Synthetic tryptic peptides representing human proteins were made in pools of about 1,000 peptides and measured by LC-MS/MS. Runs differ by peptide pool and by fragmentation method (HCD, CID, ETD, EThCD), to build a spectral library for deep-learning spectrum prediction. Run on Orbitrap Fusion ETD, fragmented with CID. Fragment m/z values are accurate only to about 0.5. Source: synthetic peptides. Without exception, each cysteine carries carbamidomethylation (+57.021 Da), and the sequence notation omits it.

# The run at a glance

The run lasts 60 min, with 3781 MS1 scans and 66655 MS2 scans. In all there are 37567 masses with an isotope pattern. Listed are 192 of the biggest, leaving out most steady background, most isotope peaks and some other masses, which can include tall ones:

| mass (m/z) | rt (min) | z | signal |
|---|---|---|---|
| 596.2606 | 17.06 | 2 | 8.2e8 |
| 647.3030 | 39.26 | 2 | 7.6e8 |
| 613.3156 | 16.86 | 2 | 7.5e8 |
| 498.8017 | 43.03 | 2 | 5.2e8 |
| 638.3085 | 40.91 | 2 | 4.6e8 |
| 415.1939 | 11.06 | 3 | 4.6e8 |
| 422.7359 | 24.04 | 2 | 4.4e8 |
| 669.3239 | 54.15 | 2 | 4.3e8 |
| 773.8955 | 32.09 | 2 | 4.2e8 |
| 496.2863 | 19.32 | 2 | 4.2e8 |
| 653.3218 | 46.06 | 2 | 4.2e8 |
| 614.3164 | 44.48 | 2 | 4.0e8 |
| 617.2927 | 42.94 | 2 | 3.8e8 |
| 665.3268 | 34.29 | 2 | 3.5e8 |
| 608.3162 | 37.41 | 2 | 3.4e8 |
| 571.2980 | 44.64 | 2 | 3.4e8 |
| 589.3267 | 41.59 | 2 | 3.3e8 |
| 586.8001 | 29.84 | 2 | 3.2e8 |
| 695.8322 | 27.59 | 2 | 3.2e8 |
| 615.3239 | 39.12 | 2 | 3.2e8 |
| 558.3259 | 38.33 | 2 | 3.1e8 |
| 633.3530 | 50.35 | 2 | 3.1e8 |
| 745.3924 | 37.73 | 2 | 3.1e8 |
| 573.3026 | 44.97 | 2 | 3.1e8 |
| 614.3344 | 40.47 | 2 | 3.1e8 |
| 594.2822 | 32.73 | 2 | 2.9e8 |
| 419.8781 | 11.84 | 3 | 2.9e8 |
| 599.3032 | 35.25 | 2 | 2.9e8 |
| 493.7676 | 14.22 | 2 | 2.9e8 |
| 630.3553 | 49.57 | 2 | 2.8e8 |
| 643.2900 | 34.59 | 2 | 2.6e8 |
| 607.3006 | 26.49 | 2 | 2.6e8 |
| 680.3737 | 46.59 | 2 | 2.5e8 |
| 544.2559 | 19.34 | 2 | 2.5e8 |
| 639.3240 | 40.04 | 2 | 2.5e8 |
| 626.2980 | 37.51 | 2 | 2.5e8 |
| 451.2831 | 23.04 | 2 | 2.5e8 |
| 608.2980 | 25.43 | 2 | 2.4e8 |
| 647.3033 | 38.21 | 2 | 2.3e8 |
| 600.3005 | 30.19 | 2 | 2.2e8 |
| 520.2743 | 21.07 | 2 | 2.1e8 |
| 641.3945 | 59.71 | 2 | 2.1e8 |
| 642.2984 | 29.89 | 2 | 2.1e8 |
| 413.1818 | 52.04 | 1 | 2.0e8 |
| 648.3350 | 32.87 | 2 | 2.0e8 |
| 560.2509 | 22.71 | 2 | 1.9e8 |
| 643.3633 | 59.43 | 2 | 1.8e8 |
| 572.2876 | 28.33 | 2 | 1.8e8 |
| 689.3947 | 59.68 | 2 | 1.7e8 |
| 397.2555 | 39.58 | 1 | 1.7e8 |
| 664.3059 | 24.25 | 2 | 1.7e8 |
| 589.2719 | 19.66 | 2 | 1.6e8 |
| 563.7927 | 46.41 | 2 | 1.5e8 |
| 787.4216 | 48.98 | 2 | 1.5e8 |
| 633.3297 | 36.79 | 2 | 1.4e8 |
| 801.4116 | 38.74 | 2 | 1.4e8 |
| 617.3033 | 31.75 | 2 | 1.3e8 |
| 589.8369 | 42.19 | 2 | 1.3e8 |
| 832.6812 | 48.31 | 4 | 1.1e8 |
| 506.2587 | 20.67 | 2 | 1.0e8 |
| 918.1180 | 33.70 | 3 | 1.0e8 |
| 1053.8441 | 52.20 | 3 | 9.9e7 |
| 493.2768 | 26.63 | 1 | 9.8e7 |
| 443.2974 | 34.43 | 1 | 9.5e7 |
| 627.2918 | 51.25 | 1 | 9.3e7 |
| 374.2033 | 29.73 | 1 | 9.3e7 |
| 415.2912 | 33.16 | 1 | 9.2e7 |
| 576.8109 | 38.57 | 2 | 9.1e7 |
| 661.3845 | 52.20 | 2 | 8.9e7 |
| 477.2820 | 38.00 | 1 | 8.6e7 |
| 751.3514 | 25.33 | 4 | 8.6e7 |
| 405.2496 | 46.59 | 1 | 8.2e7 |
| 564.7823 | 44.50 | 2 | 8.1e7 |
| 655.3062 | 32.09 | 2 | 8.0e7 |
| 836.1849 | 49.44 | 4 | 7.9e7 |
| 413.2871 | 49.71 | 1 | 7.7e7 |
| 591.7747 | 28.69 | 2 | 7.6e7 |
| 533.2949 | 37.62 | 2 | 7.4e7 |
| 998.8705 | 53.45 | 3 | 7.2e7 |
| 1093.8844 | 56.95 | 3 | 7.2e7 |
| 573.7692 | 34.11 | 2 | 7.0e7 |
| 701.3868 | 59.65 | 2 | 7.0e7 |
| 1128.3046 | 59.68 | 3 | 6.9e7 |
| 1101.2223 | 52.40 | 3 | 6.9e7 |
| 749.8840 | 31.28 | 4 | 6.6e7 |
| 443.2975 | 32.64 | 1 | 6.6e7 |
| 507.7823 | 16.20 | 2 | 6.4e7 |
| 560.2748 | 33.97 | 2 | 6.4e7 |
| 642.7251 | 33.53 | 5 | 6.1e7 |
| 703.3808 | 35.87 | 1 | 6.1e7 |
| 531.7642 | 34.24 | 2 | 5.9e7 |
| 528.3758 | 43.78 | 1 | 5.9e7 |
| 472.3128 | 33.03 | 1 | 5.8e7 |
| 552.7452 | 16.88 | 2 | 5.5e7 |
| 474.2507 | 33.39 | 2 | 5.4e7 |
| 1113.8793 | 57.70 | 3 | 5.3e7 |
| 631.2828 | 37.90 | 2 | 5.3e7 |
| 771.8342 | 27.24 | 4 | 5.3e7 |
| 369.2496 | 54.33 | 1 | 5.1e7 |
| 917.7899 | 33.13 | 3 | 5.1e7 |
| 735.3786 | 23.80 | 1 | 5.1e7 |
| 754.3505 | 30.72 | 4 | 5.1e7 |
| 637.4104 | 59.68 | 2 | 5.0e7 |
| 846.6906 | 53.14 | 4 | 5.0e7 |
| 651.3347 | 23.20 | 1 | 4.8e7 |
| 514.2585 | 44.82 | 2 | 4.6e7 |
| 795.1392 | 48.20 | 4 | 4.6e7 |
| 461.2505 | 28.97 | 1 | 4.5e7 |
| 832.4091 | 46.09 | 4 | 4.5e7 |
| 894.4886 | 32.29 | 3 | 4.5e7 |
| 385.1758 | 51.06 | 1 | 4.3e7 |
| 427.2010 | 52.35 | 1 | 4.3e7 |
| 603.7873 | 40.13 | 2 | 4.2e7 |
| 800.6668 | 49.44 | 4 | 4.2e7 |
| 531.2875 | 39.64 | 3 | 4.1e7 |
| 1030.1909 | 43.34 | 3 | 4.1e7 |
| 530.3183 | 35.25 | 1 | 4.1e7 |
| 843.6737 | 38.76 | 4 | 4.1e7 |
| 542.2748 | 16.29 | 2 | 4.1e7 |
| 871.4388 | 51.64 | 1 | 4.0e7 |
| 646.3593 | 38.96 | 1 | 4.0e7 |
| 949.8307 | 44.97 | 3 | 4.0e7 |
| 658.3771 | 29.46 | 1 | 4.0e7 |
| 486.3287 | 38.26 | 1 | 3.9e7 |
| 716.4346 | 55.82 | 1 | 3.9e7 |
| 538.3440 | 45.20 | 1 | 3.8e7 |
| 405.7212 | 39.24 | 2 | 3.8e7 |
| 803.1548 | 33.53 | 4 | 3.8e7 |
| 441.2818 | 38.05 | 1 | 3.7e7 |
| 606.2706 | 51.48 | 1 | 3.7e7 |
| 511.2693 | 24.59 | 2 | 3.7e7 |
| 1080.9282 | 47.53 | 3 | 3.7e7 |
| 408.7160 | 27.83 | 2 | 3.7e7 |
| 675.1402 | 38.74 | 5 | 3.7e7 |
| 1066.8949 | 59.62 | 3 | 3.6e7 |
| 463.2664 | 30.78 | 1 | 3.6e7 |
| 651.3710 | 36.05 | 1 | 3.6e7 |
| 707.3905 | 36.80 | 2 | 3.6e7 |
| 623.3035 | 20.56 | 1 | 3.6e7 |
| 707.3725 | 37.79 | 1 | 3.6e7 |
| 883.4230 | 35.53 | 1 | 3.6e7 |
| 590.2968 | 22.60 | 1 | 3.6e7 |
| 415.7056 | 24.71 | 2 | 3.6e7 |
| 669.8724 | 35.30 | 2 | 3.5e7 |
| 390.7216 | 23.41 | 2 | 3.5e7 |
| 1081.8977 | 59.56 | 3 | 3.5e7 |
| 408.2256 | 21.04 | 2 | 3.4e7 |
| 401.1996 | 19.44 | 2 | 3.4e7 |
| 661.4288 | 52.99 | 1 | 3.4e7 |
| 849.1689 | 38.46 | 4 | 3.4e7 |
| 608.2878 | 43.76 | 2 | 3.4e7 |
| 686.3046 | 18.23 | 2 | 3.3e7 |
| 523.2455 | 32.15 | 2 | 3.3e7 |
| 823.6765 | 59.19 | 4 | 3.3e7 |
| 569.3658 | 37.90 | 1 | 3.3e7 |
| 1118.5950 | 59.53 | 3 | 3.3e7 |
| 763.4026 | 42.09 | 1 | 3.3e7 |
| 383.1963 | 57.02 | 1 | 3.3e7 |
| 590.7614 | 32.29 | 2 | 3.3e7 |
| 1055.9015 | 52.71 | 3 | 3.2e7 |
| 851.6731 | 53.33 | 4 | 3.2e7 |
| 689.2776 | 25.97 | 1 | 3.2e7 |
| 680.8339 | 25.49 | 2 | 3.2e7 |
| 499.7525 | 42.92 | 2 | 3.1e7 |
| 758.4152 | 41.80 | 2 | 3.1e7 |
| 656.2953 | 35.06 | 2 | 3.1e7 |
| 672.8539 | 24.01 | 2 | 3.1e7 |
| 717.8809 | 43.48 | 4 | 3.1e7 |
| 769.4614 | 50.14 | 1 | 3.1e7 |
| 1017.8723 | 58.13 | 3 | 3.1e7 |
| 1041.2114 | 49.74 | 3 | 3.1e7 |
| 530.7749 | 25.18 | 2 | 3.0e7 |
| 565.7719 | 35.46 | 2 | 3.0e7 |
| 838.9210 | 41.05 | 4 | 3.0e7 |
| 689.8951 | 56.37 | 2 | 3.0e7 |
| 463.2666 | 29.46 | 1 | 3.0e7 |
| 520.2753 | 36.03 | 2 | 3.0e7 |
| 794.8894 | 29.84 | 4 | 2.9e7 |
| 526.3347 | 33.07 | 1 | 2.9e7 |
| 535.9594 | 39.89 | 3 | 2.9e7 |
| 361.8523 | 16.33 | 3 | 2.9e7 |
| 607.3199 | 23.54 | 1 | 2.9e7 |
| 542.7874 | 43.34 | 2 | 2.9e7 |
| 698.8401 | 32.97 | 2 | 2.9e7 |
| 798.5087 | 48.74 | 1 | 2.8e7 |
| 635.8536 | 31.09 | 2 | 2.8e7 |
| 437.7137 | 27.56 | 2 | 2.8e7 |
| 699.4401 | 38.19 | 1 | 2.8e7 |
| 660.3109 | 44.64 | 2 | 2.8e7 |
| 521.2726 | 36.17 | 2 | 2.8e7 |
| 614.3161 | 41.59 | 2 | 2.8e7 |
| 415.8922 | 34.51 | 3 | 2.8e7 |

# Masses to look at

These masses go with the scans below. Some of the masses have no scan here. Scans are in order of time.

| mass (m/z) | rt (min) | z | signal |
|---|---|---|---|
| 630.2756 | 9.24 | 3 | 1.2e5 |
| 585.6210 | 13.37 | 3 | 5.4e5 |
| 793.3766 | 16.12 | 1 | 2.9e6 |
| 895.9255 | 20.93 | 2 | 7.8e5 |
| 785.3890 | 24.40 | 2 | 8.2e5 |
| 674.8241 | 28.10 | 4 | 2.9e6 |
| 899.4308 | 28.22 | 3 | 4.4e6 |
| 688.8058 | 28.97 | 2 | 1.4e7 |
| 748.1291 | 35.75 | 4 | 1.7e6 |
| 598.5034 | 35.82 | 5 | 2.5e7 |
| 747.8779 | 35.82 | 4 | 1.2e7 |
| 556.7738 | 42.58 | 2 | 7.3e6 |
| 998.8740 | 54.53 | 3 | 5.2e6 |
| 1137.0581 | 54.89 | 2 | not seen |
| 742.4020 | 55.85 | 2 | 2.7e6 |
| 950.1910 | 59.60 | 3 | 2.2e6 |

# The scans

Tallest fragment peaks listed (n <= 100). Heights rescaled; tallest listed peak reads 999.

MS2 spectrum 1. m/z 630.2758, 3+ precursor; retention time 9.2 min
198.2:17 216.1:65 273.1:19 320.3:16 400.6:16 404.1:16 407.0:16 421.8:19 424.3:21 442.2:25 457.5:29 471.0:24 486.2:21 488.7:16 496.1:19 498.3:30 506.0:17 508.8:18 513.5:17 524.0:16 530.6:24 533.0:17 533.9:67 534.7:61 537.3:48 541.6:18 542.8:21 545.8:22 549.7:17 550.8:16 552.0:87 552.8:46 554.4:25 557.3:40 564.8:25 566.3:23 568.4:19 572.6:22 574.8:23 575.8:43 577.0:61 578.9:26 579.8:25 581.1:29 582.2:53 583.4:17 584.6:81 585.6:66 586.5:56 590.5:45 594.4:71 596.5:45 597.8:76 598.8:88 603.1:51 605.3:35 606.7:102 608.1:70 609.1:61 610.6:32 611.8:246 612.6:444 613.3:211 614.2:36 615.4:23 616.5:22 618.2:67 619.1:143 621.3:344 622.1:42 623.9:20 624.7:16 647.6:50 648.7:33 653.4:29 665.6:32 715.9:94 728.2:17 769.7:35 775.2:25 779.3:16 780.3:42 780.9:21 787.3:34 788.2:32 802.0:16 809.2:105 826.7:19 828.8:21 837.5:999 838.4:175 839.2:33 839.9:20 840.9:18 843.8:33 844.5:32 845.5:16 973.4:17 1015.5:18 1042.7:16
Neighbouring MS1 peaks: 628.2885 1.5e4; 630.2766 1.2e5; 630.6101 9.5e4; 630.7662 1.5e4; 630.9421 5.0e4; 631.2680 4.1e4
Peak labels: 216.1 [b(2)], 715.9 [y(12)++], 809.2 [y(14)++ or b(15)++], 837.5 [y(15)++]
Likeliest peptide: SQGGETCQQGCPGRNPR
Confidence: 0.99

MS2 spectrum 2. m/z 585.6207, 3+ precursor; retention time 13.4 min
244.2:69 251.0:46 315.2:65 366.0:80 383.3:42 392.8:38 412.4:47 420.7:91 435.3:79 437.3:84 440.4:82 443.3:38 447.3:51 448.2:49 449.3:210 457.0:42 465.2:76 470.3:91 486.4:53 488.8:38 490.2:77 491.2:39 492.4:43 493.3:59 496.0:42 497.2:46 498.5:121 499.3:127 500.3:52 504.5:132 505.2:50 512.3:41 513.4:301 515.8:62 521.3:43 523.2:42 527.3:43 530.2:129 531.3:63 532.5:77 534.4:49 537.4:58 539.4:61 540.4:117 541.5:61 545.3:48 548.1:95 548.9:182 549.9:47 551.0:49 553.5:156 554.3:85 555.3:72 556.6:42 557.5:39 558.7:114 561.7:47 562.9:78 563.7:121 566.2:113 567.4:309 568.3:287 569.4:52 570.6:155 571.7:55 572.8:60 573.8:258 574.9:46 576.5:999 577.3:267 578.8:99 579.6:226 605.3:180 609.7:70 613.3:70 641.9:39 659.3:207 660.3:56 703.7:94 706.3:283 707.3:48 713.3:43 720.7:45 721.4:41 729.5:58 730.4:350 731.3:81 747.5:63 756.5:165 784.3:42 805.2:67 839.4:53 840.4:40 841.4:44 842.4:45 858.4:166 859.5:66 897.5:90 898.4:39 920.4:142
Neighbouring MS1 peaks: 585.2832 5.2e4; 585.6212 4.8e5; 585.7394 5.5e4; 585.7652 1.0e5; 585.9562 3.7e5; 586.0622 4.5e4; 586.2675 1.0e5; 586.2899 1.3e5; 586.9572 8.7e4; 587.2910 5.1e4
Peak labels: 244.2 [y(2)], 315.2 [y(3)], 440.4 [b(8)-H2O++], 443.3 [y(4)], 449.3 [b(8)++], 513.4 [b(9)++], 527.3 [b(4)], 530.2 [y(5)], 548.9 [b(10)++], 566.2 [b(5)-H2O], 579.6 [p-H2O+++], 659.3 [y(6)], 660.3 [y(6) isotope], 730.4 [y(7)], 731.3 [y(7) isotope], 756.5 [b(14)++], 784.3 [b(7)], 858.4 [y(8)], 859.5 [y(8) isotope], 897.5 [b(8)], 898.4 [b(8) isotope]
Likeliest peptide: CHKTGEALQAESQAPK
Confidence: 0.99

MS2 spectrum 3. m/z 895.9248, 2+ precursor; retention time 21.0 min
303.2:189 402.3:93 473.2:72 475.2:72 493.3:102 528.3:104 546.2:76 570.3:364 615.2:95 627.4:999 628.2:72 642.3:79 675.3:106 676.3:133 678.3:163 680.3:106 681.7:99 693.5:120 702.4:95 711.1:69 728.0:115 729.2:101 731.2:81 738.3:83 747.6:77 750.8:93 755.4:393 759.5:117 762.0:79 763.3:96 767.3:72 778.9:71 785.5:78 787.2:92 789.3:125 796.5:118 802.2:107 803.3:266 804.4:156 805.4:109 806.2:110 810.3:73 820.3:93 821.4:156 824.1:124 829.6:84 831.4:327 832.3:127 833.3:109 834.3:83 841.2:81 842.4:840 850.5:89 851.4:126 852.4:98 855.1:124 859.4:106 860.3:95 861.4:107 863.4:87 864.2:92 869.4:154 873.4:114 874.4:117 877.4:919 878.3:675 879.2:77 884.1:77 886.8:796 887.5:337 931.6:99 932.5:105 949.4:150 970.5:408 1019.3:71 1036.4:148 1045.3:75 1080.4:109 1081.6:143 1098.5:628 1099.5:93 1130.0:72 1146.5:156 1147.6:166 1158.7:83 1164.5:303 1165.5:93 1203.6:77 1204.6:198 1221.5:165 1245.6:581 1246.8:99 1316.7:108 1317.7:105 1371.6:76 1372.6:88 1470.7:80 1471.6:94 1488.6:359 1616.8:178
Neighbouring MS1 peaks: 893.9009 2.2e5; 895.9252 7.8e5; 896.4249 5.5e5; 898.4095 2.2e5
Peak labels: 303.2 [y(2)], 402.3 [y(3)], 473.2 [y(4)], 475.2 [b(5)], 528.3 [b(6)-H2O], 546.2 [b(6)], 570.3 [y(5)], 627.4 [y(6)], 628.2 [y(6) isotope], 675.3 [b(7)-H2O], 676.3 [b(7)-NH3], 702.4 [y(13)++], 755.4 [y(7)], 759.5 [y(14)++], 803.3 [b(8)-H2O], 804.4 [b(8)-H2O isotope], 821.4 [b(8)], 824.1 [y(15)++], 842.4 [y(8)], 886.8 [p-H2O++], 949.4 [b(9)], 970.5 [y(9)], 1019.3 [b(10)-NH3], 1036.4 [b(10)], 1098.5 [y(10)], 1099.5 [y(10) isotope], 1146.5 [b(11)-H2O], 1164.5 [b(11)], 1165.5 [b(11) isotope], 1203.6 [b(12)-H2O], 1204.6 [b(12)-NH3], 1221.5 [b(12)], 1245.6 [y(11)], 1246.8 [y(11) isotope], 1316.7 [y(12)], 1317.7 [y(12) isotope], 1371.6 [b(14)-H2O], 1372.6 [b(14)-NH3], 1470.7 [b(15)-H2O], 1471.6 [b(15)-NH3], 1488.6 [b(15)], 1616.8 [b(16)]
Likeliest peptide: GSENSAFQQSQGPAVQR
Confidence: 0.99

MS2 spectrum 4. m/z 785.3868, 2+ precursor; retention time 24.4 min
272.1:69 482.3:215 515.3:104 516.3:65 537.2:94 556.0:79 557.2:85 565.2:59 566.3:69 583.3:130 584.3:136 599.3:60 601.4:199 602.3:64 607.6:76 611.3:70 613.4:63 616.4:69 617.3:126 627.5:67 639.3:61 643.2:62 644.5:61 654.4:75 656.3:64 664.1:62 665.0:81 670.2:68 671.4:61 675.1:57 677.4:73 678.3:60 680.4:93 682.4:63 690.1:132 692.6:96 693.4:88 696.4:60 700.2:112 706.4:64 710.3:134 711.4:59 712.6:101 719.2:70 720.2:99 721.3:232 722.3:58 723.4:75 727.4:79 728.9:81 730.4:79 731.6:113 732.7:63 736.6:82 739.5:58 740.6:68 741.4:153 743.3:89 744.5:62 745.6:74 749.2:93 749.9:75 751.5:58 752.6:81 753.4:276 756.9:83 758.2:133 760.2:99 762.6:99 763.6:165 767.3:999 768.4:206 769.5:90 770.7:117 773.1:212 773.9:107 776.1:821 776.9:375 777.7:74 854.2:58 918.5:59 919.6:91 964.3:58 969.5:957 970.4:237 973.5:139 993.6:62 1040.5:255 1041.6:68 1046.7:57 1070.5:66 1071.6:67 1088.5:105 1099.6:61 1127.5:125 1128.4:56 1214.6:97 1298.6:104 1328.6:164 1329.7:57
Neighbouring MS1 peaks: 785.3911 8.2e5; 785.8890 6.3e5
Peak labels: 272.1 [y(2)], 482.3 [y(4)], 583.3 [b(6)-H2O], 584.3 [b(6)-NH3], 611.3 [y(5)], 665.0 [y(12)++], 680.4 [b(7)-H2O], 728.9 [y(13)++], 776.1 [p-H2O++], 969.5 [y(8)], 970.4 [y(8) isotope], 1040.5 [y(9)], 1041.6 [y(9) isotope], 1070.5 [b(10)-H2O], 1088.5 [b(10)], 1127.5 [y(10)], 1128.4 [y(10) isotope], 1214.6 [y(11)], 1298.6 [b(12)], 1328.6 [y(12)], 1329.7 [y(12) isotope]
Likeliest peptide: LQNSSAPCTEPLPR
Confidence: 0.99

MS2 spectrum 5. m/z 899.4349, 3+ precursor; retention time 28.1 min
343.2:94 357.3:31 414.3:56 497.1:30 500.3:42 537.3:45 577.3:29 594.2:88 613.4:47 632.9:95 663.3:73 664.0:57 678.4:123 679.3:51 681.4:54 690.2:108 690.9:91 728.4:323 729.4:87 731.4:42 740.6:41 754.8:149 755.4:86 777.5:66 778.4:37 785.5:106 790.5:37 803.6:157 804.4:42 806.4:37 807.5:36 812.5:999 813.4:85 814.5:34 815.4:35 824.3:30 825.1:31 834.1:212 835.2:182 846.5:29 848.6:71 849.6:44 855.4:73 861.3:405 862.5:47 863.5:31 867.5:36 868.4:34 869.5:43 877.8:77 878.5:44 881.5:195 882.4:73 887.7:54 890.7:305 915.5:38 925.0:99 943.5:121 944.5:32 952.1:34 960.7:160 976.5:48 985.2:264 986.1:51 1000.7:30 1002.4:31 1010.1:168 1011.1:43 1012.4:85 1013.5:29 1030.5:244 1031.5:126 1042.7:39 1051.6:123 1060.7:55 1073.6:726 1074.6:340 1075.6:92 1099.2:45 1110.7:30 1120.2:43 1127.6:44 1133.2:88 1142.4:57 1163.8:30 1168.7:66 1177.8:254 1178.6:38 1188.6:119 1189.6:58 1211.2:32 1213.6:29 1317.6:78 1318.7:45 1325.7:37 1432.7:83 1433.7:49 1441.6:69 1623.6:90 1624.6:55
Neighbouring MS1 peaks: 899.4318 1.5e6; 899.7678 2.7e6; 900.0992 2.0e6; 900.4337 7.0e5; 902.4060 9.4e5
Peak labels: 343.2 [y(3)], 414.3 [y(4)], 500.3 [b(4)], 537.3 [y(10)++], 577.3 [y(5)], 613.4 [b(5)], 632.9 [b(11)++], 678.4 [y(6)], 679.3 [y(6) isotope], 690.2 [b(12)++], 728.4 [b(6)], 729.4 [b(6) isotope], 754.8 [b(13)++], 777.5 [y(7)], 778.4 [y(7) isotope], 785.5 [y(14)++], 812.5 [b(14)++], 815.4 [b(7)], 834.1 [y(15)++], 848.6 [y(8)], 849.6 [y(8) isotope], 861.3 [y(23)+++ or b(15)++], 925.0 [b(16)++], 943.5 [b(8)], 944.5 [b(8) isotope], 960.7 [b(17)++], 976.5 [y(9)], 985.2 [y(18)++], 1010.1 [b(18)++], 1012.4 [b(9)-H2O], 1030.5 [b(9)], 1031.5 [b(9) isotope], 1042.7 [y(19)++], 1051.6 [b(19)-H2O++], 1060.7 [b(19)++], 1073.6 [y(10)], 1074.6 [y(10) isotope], 1099.2 [y(20)++], 1127.6 [b(10)], 1133.2 [b(20)-H2O++], 1163.8 [y(21)++], 1177.8 [b(21)++], 1188.6 [y(11)], 1189.6 [y(11) isotope], 1317.6 [y(12)], 1318.7 [y(12) isotope], 1432.7 [y(13)], 1433.7 [y(13) isotope], 1623.6 [b(14)], 1624.6 [b(14) isotope]
Likeliest peptide: DRVELDSQSPHDEDPQAVTYAPVK
Confidence: 0.99

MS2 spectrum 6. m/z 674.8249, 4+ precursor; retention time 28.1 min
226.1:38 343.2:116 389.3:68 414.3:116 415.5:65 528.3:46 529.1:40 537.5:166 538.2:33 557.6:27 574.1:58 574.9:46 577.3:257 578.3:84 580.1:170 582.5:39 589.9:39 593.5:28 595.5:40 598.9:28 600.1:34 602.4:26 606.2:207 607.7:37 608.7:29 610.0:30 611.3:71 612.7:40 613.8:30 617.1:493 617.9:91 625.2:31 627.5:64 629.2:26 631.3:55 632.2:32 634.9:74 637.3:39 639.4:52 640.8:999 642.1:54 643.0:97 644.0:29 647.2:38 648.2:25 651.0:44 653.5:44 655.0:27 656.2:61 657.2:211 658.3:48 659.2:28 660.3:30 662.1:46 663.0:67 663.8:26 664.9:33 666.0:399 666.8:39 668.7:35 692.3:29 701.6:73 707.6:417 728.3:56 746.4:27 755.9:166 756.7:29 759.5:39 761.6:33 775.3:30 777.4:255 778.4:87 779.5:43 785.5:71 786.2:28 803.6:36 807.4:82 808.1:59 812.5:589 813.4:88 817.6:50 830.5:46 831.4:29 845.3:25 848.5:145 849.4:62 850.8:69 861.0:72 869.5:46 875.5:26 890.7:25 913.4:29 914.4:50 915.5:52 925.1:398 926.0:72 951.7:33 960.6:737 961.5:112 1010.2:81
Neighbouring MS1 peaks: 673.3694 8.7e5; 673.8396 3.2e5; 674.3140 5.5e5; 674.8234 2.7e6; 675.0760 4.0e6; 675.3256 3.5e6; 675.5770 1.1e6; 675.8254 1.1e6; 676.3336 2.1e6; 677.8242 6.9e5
The same neutral mass as scan 5, at another charge and at about the same time. Shared peaks include that scan's b(17)++, b(18)++, y(3), y(4), y(5), y(7), y(8) and y(10)++.
Peak labels: 343.2 [y(3)], 414.3 [y(4)], 537.5 [y(10)++], 577.3 [y(5)], 578.3 [y(5) isotope], 617.1 [b(16)+++], 640.8 [b(17)+++], 657.2 [y(18)+++], 660.3 [y(6)-H2O], 707.6 [b(19)+++], 728.3 [b(6)], 759.5 [y(7)-H2O], 777.4 [y(7)], 778.4 [y(7) isotope], 812.5 [b(14)++], 830.5 [y(8)-H2O], 848.5 [y(8)], 849.4 [y(8) isotope], 925.1 [b(16)++], 960.6 [b(17)++], 1010.2 [b(18)++]
Likeliest peptide: DRVELDSQSPHDEDPQAVTYAPVK
Confidence: 0.99

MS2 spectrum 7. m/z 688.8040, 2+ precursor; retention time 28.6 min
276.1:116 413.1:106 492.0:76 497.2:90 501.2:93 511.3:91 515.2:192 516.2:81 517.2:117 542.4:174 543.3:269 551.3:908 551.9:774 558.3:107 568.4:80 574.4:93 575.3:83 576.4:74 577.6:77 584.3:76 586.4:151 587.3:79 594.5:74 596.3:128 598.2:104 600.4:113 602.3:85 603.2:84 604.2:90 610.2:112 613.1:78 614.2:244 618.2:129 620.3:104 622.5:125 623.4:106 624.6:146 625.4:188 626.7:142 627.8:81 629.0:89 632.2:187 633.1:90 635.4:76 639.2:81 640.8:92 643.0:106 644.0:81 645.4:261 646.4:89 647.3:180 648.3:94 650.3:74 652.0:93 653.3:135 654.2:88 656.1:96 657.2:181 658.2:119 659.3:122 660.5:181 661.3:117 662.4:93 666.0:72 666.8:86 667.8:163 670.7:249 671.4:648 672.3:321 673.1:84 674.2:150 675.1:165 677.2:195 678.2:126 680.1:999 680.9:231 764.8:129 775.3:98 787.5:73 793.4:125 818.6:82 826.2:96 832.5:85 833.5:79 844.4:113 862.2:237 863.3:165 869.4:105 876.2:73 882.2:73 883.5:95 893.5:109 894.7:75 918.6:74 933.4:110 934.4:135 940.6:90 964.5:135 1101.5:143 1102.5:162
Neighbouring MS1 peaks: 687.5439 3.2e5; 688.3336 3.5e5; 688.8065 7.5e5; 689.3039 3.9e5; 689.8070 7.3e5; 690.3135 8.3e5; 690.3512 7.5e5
Peak labels: 276.1 [y(2) or b(3)], 413.1 [y(3)], 497.2 [b(6)-H2O], 515.2 [b(6)], 516.2 [b(6) isotope], 551.3 [y(10)++ or b(11)++], 584.3 [b(7)-H2O], 602.3 [b(7)], 647.3 [y(5)], 648.3 [y(5) isotope], 680.1 [p-H2O++], 775.3 [y(6)], 862.2 [y(7)], 863.3 [y(7) isotope], 876.2 [b(9)-NH3], 893.5 [b(9)], 894.7 [b(9) isotope], 933.4 [y(8)], 964.5 [b(10)], 1101.5 [y(10) or b(11)]
Likeliest peptide: AGFPAASQYAHPC
Confidence: 0.99

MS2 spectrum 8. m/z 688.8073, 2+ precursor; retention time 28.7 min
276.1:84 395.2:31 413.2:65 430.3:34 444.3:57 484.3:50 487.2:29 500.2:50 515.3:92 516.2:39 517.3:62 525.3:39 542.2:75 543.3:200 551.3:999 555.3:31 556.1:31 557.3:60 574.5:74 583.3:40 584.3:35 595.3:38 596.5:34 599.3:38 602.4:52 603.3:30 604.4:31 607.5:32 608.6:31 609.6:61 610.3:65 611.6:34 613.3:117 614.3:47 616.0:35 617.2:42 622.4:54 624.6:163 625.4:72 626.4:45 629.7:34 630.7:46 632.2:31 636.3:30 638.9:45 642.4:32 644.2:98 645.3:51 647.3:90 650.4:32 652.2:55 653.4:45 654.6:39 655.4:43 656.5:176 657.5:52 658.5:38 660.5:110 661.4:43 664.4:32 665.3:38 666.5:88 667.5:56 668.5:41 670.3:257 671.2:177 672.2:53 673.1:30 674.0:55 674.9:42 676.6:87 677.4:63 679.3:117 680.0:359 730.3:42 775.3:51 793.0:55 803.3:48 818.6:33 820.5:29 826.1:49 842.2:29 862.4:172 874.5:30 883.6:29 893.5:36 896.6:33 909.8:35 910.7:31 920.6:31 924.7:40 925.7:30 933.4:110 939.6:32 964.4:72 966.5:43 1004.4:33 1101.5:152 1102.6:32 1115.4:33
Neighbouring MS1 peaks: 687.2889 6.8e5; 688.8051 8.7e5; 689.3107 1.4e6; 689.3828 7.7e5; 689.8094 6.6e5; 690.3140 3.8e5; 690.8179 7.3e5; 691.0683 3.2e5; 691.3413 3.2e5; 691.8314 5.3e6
Same precursor as scan 7 and at about the same time. Recurring here: that scan's b(7), b(9), b(10), y(3), y(5), y(6), y(7) and y(8).
Peak labels: 276.1 [y(2) or b(3)], 413.2 [y(3)], 444.3 [b(5)], 484.3 [y(4)], 515.3 [b(6)], 516.2 [b(6) isotope], 551.3 [y(10)++ or b(11)++], 602.4 [b(7)], 644.2 [y(12)-H2O++], 647.3 [y(5)], 680.0 [p-H2O++], 730.3 [b(8)], 775.3 [y(6)], 862.4 [y(7)], 893.5 [b(9)], 933.4 [y(8)], 964.4 [b(10)], 1004.4 [y(9)], 1101.5 [y(10) or b(11)]
Likeliest peptide: AGFPAASQYAHPC
Confidence: 0.99

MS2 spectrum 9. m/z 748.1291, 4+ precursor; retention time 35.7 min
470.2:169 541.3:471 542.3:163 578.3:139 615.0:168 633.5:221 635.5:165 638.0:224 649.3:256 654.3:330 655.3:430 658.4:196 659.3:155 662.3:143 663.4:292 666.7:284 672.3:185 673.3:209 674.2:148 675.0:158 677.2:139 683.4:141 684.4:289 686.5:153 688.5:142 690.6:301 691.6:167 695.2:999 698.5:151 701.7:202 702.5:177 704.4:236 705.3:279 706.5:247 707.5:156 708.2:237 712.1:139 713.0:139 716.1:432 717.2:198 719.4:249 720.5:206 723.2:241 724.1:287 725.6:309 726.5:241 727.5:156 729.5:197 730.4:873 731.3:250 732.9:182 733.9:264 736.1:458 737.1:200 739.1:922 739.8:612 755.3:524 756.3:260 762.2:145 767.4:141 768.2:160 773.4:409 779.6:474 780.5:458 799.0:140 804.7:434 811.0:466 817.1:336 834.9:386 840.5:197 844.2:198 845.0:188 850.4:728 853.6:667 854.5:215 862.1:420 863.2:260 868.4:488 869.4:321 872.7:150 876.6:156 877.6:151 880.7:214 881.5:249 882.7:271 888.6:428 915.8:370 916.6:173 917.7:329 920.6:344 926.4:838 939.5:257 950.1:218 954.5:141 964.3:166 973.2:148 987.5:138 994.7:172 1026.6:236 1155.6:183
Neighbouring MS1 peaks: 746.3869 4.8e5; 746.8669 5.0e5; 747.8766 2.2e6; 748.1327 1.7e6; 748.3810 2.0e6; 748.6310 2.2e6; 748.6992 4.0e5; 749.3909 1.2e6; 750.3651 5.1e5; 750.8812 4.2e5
Peak labels: 470.2 [y(3)], 541.3 [y(4)], 542.3 [y(4) isotope], 578.3 [b(5)], 615.0 [b(12)++], 635.5 [b(6)], 654.3 [y(5)], 655.3 [b(18)+++], 658.4 [b(13)++], 755.3 [y(6)], 756.3 [y(6) isotope], 804.7 [y(22)+++], 817.1 [b(23)+++], 853.6 [b(16)++], 868.4 [y(7)], 869.4 [y(7) isotope], 876.6 [b(9)], 888.6 [y(24)+++], 917.7 [b(17)++], 926.4 [y(25)+++], 939.5 [y(8)], 1026.6 [y(9)], 1155.6 [y(10)]
Likeliest peptide: VLLDHGAGINTHSNEFKESALTLACYK isolated at M+1
Confidence: 0.90

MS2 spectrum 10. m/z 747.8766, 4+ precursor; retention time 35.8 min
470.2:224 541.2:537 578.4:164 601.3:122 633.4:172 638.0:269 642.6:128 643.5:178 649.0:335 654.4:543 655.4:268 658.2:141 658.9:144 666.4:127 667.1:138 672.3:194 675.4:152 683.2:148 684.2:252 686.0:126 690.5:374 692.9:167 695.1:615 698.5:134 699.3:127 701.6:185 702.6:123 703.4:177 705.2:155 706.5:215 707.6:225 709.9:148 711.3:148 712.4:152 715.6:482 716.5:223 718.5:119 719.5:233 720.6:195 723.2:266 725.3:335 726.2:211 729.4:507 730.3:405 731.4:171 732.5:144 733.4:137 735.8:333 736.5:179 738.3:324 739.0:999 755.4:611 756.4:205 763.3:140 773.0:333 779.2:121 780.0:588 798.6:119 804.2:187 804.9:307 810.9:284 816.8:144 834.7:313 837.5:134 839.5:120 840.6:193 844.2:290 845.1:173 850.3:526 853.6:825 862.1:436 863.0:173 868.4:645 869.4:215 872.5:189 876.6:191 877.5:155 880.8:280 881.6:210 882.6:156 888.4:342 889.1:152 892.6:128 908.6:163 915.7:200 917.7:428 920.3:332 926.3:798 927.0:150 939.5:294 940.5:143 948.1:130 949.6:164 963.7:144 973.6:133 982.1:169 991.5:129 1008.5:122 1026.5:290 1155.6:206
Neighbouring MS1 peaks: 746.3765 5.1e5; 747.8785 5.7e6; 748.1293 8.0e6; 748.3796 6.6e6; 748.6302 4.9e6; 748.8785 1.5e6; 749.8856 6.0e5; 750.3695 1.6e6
Peak labels: 470.2 [y(3)], 541.2 [y(4)], 578.4 [b(5) or y(10)++], 654.4 [y(5)], 655.4 [y(5) isotope], 706.5 [b(7) or b(14)-H2O++], 715.6 [b(14)++], 755.4 [y(6)], 756.4 [y(6) isotope], 763.3 [b(8)], 780.0 [b(15)++], 837.5 [y(14)++], 850.3 [y(23)+++], 853.6 [b(16)++], 868.4 [y(7)], 869.4 [y(7) isotope], 876.6 [b(9)], 917.7 [b(17)++], 926.3 [y(25)+++], 939.5 [y(8)], 940.5 [y(8) isotope], 949.6 [y(16)++], 982.1 [b(18)++], 1026.5 [y(9)], 1155.6 [y(10)]
Likeliest peptide: VLLDHGAGINTHSNEFKESALTLACYK
Confidence: 0.99

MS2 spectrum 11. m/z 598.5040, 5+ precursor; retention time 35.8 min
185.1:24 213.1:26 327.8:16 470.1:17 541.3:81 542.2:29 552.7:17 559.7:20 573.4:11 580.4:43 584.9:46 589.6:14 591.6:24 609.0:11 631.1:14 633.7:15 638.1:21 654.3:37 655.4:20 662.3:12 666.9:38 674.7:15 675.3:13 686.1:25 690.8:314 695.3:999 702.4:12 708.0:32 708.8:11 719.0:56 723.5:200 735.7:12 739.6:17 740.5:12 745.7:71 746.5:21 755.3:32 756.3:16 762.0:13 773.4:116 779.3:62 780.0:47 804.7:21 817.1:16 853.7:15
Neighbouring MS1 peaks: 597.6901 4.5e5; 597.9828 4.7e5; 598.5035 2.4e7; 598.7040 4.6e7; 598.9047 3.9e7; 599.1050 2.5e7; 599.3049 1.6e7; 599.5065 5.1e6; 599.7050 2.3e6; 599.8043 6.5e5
Same neutral mass as scan 10, in a different charge state and at about the same time. The peaks in common include scan 10's y(4), y(5) and y(6).
Peak labels: 185.1 [a(2)], 213.1 [b(2)], 541.3 [y(4)], 542.2 [y(4) isotope], 654.3 [y(5)], 655.4 [y(5) isotope], 755.3 [y(6)], 756.3 [y(6) isotope], 773.4 [b(22)-H2O+++ or b(22)-NH3+++]
Likeliest peptide: VLLDHGAGINTHSNEFKESALTLACYK
Confidence: 0.99

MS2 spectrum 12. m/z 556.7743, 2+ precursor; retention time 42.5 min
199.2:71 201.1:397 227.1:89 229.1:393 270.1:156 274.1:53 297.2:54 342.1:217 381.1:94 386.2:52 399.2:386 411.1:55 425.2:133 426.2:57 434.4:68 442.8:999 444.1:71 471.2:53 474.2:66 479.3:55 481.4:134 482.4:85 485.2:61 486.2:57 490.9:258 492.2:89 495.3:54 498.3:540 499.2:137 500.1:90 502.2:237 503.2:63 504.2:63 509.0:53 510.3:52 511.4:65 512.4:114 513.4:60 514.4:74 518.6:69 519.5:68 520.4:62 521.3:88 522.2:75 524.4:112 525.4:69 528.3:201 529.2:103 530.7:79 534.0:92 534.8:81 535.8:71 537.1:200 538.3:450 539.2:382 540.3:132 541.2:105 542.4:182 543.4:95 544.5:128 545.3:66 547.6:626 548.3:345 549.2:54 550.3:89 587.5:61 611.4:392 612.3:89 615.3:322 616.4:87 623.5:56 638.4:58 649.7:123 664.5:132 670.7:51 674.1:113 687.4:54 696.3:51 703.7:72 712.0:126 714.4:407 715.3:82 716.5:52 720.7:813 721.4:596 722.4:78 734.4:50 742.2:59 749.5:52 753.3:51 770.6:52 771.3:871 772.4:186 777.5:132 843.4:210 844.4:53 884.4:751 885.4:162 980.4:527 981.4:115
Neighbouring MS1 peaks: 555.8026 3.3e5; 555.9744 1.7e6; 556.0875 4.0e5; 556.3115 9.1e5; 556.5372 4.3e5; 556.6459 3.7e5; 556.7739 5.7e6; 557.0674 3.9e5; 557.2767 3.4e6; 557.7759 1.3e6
Peak labels: 201.1 [a(2)], 229.1 [b(2)], 270.1 [y(2)], 342.1 [b(3)], 381.1 [y(3)-H2O], 386.2 [y(6)++], 399.2 [y(3)], 442.8 [y(7)++], 474.2 [a(4)], 498.3 [y(4)], 499.2 [y(4) isotope], 502.2 [b(4)], 503.2 [b(4) isotope], 547.6 [p-H2O++], 611.4 [y(5)], 612.3 [y(5) isotope], 615.3 [b(5)], 616.4 [b(5) isotope], 696.3 [b(6)-H2O], 714.4 [b(6)], 715.3 [b(6) isotope], 753.3 [y(6)-H2O], 771.3 [y(6)], 772.4 [y(6) isotope], 843.4 [b(7)], 844.4 [b(7) isotope], 884.4 [y(7)], 885.4 [y(7) isotope], 980.4 [b(8)], 981.4 [b(8) isotope]
Likeliest peptide: DILCLVEHN
Confidence: 0.99

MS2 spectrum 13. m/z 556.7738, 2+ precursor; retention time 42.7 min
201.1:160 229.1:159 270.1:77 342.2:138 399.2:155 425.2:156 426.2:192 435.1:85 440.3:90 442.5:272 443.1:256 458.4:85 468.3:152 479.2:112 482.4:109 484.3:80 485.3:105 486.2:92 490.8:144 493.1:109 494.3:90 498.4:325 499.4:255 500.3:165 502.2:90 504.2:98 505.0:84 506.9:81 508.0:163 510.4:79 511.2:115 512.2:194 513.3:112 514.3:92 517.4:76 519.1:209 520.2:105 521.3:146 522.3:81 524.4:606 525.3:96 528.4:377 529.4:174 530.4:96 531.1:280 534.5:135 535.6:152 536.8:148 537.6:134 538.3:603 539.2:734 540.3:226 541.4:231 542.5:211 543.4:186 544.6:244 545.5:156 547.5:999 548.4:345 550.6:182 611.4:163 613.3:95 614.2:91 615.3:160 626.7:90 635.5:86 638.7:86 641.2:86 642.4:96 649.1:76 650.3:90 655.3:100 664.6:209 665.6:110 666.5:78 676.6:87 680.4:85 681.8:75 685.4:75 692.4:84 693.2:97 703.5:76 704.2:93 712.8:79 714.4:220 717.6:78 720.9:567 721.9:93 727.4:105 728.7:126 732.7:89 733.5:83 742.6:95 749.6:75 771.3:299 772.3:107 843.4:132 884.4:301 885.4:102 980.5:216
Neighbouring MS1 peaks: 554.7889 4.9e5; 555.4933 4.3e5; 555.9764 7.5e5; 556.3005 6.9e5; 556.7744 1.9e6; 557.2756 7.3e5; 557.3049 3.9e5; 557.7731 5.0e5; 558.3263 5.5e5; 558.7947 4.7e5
Same precursor as scan 12 and at about the same time. The peaks in common include scan 12's b(7), b(8), y(2), y(3), y(4), y(5), y(6) and y(7).
Peak labels: 201.1 [a(2)], 229.1 [b(2)], 270.1 [y(2)], 342.2 [b(3)], 399.2 [y(3)], 498.4 [y(4)], 502.2 [b(4)], 547.5 [p-H2O++], 611.4 [y(5)], 615.3 [b(5)], 714.4 [b(6)], 771.3 [y(6)], 772.3 [y(6) isotope], 843.4 [b(7)], 884.4 [y(7)], 885.4 [y(7) isotope], 980.5 [b(8)]
Likeliest peptide: DILCLVEHN
Confidence: 0.99

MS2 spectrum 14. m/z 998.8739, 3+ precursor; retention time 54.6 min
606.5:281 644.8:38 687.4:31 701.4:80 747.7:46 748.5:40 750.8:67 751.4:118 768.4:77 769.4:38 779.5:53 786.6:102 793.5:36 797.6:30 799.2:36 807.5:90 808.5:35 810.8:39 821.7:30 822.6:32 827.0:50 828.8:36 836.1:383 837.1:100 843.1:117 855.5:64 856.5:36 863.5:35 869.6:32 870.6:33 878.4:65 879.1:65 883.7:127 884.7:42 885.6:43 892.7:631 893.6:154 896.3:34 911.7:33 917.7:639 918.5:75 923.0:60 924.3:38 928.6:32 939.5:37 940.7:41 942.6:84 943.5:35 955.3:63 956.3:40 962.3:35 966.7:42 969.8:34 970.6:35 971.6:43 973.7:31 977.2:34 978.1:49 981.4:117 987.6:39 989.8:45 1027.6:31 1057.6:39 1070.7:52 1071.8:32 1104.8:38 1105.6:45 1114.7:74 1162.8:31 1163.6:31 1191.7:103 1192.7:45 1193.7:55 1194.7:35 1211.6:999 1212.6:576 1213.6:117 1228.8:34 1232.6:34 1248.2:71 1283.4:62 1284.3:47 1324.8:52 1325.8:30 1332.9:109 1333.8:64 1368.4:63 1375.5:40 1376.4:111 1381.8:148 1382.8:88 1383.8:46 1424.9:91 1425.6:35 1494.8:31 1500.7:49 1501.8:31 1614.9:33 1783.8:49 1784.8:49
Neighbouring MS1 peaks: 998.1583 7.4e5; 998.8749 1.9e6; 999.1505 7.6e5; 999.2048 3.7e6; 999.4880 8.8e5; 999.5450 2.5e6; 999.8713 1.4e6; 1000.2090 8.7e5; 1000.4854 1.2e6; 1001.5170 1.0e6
Peak labels: 606.5 [y(12)++], 701.4 [b(14)++], 768.4 [y(7)], 769.4 [y(7) isotope], 797.6 [y(16)++], 807.5 [b(16)++], 836.1 [b(17)++], 855.5 [y(8)], 856.5 [y(8) isotope], 883.7 [b(18)-H2O++], 892.7 [b(18)++], 939.5 [b(10)], 942.6 [y(9)], 943.5 [y(9) isotope], 1057.6 [y(10)], 1114.7 [y(11)], 1211.6 [y(12)], 1212.6 [y(12) isotope], 1324.8 [y(13)], 1325.8 [y(13) isotope], 1332.9 [b(27)++], 1381.8 [y(14)], 1382.8 [y(14) isotope], 1424.9 [b(29)++], 1494.8 [y(15)], 1500.7 [b(15)], 1501.8 [b(15) isotope], 1783.8 [b(18)], 1784.8 [b(18) isotope]
Likeliest peptide: ALGHGAFGEVYEGLVIGLPGDSSPLQVAIK
Confidence: 0.99

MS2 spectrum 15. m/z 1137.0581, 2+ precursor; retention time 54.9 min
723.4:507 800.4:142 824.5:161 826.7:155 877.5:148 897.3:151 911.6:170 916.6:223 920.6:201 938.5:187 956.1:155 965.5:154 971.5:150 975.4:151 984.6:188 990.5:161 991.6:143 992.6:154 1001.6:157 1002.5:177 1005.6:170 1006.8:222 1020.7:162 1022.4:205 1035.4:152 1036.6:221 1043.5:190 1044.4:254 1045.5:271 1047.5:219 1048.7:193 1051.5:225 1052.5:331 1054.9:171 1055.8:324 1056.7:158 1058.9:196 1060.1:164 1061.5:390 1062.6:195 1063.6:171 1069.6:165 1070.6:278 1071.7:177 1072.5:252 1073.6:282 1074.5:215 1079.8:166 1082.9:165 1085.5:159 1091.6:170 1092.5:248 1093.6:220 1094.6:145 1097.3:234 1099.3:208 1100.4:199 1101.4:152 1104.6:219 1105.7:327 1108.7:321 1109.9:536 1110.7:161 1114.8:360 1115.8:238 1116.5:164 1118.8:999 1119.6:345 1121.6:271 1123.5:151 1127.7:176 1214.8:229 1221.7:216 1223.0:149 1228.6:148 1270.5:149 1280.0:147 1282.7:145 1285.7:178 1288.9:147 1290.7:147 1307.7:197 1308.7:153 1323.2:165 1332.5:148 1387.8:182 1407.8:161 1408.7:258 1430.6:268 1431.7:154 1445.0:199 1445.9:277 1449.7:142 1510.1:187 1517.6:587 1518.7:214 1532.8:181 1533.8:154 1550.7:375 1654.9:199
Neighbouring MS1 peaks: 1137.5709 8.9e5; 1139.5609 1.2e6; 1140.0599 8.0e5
Peak labels: 723.4 [y(6)], 824.5 [y(7)], 938.5 [y(8)], 1035.4 [y(9)-NH3], 1052.5 [y(9)], 1123.5 [y(10)], 1270.5 [y(11)], 1430.6 [y(12)], 1449.7 [b(13)], 1517.6 [y(13)], 1518.7 [y(13) isotope], 1550.7 [b(14)]
Likeliest peptide: LETLSLVSCFANNTPLEHLD
Confidence: 0.99

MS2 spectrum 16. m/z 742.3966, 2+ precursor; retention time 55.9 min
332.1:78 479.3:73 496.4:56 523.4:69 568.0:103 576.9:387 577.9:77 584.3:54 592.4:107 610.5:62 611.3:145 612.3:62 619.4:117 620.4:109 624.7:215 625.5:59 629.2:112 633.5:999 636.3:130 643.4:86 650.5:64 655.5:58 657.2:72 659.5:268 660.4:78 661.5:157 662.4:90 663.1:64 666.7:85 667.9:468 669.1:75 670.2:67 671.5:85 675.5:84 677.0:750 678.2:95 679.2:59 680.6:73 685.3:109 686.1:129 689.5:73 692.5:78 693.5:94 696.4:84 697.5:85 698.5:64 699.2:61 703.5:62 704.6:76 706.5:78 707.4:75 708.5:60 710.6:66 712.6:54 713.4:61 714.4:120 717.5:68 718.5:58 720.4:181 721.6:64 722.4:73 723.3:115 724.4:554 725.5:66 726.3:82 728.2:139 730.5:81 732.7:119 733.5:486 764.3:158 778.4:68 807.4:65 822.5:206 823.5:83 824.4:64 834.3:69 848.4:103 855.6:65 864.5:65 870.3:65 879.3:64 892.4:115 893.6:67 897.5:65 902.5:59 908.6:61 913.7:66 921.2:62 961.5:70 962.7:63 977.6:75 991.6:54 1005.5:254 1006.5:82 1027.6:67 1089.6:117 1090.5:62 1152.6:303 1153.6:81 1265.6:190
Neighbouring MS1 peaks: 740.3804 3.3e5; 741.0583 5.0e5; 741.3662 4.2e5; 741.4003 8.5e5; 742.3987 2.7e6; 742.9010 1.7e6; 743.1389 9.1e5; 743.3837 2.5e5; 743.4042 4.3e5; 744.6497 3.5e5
Peak labels: 332.1 [y(3)], 479.3 [y(4)], 576.9 [b(10)++], 592.4 [y(5)], 633.5 [b(11)++], 636.3 [b(6)], 667.9 [b(12)-H2O++], 677.0 [b(12)++], 720.4 [y(6)], 721.6 [y(6) isotope], 733.5 [p-H2O++], 764.3 [b(7)], 848.4 [y(7)], 892.4 [b(8)], 893.6 [b(8) isotope], 961.5 [y(8)], 1005.5 [b(9)], 1006.5 [b(9) isotope], 1089.6 [y(9)], 1090.5 [y(9) isotope], 1152.6 [b(10)], 1153.6 [b(10) isotope], 1265.6 [b(11)]
Likeliest peptide: HDAAQLQQLFLSL
Confidence: 0.99

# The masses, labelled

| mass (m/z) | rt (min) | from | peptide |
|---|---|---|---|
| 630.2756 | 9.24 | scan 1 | SQGGETCQQGCPGRNPR |
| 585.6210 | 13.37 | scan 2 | CHKTGEALQAESQAPK |
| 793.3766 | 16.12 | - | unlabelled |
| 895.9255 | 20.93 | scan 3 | GSENSAFQQSQGPAVQR |
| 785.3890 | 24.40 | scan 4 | LQNSSAPCTEPLPR |
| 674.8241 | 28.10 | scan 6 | DRVELDSQSPHDEDPQAVTYAPVK |
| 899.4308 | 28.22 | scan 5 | DRVELDSQSPHDEDPQAVTYAPVK |
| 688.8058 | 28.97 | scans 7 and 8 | AGFPAASQYAHPC |
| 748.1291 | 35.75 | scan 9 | VLLDHGAGINTHSNEFKESALTLACYK isolated at M+1 |
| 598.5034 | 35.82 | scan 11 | VLLDHGAGINTHSNEFKESALTLACYK |
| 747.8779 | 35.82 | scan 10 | VLLDHGAGINTHSNEFKESALTLACYK |
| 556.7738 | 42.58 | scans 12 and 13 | DILCLVEHN |
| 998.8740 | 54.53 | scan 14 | ALGHGAFGEVYEGLVIGLPGDSSPLQVAIK |
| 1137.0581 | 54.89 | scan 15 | LETLSLVSCFANNTPLEHLD |
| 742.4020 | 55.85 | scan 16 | HDAAQLQQLFLSL |
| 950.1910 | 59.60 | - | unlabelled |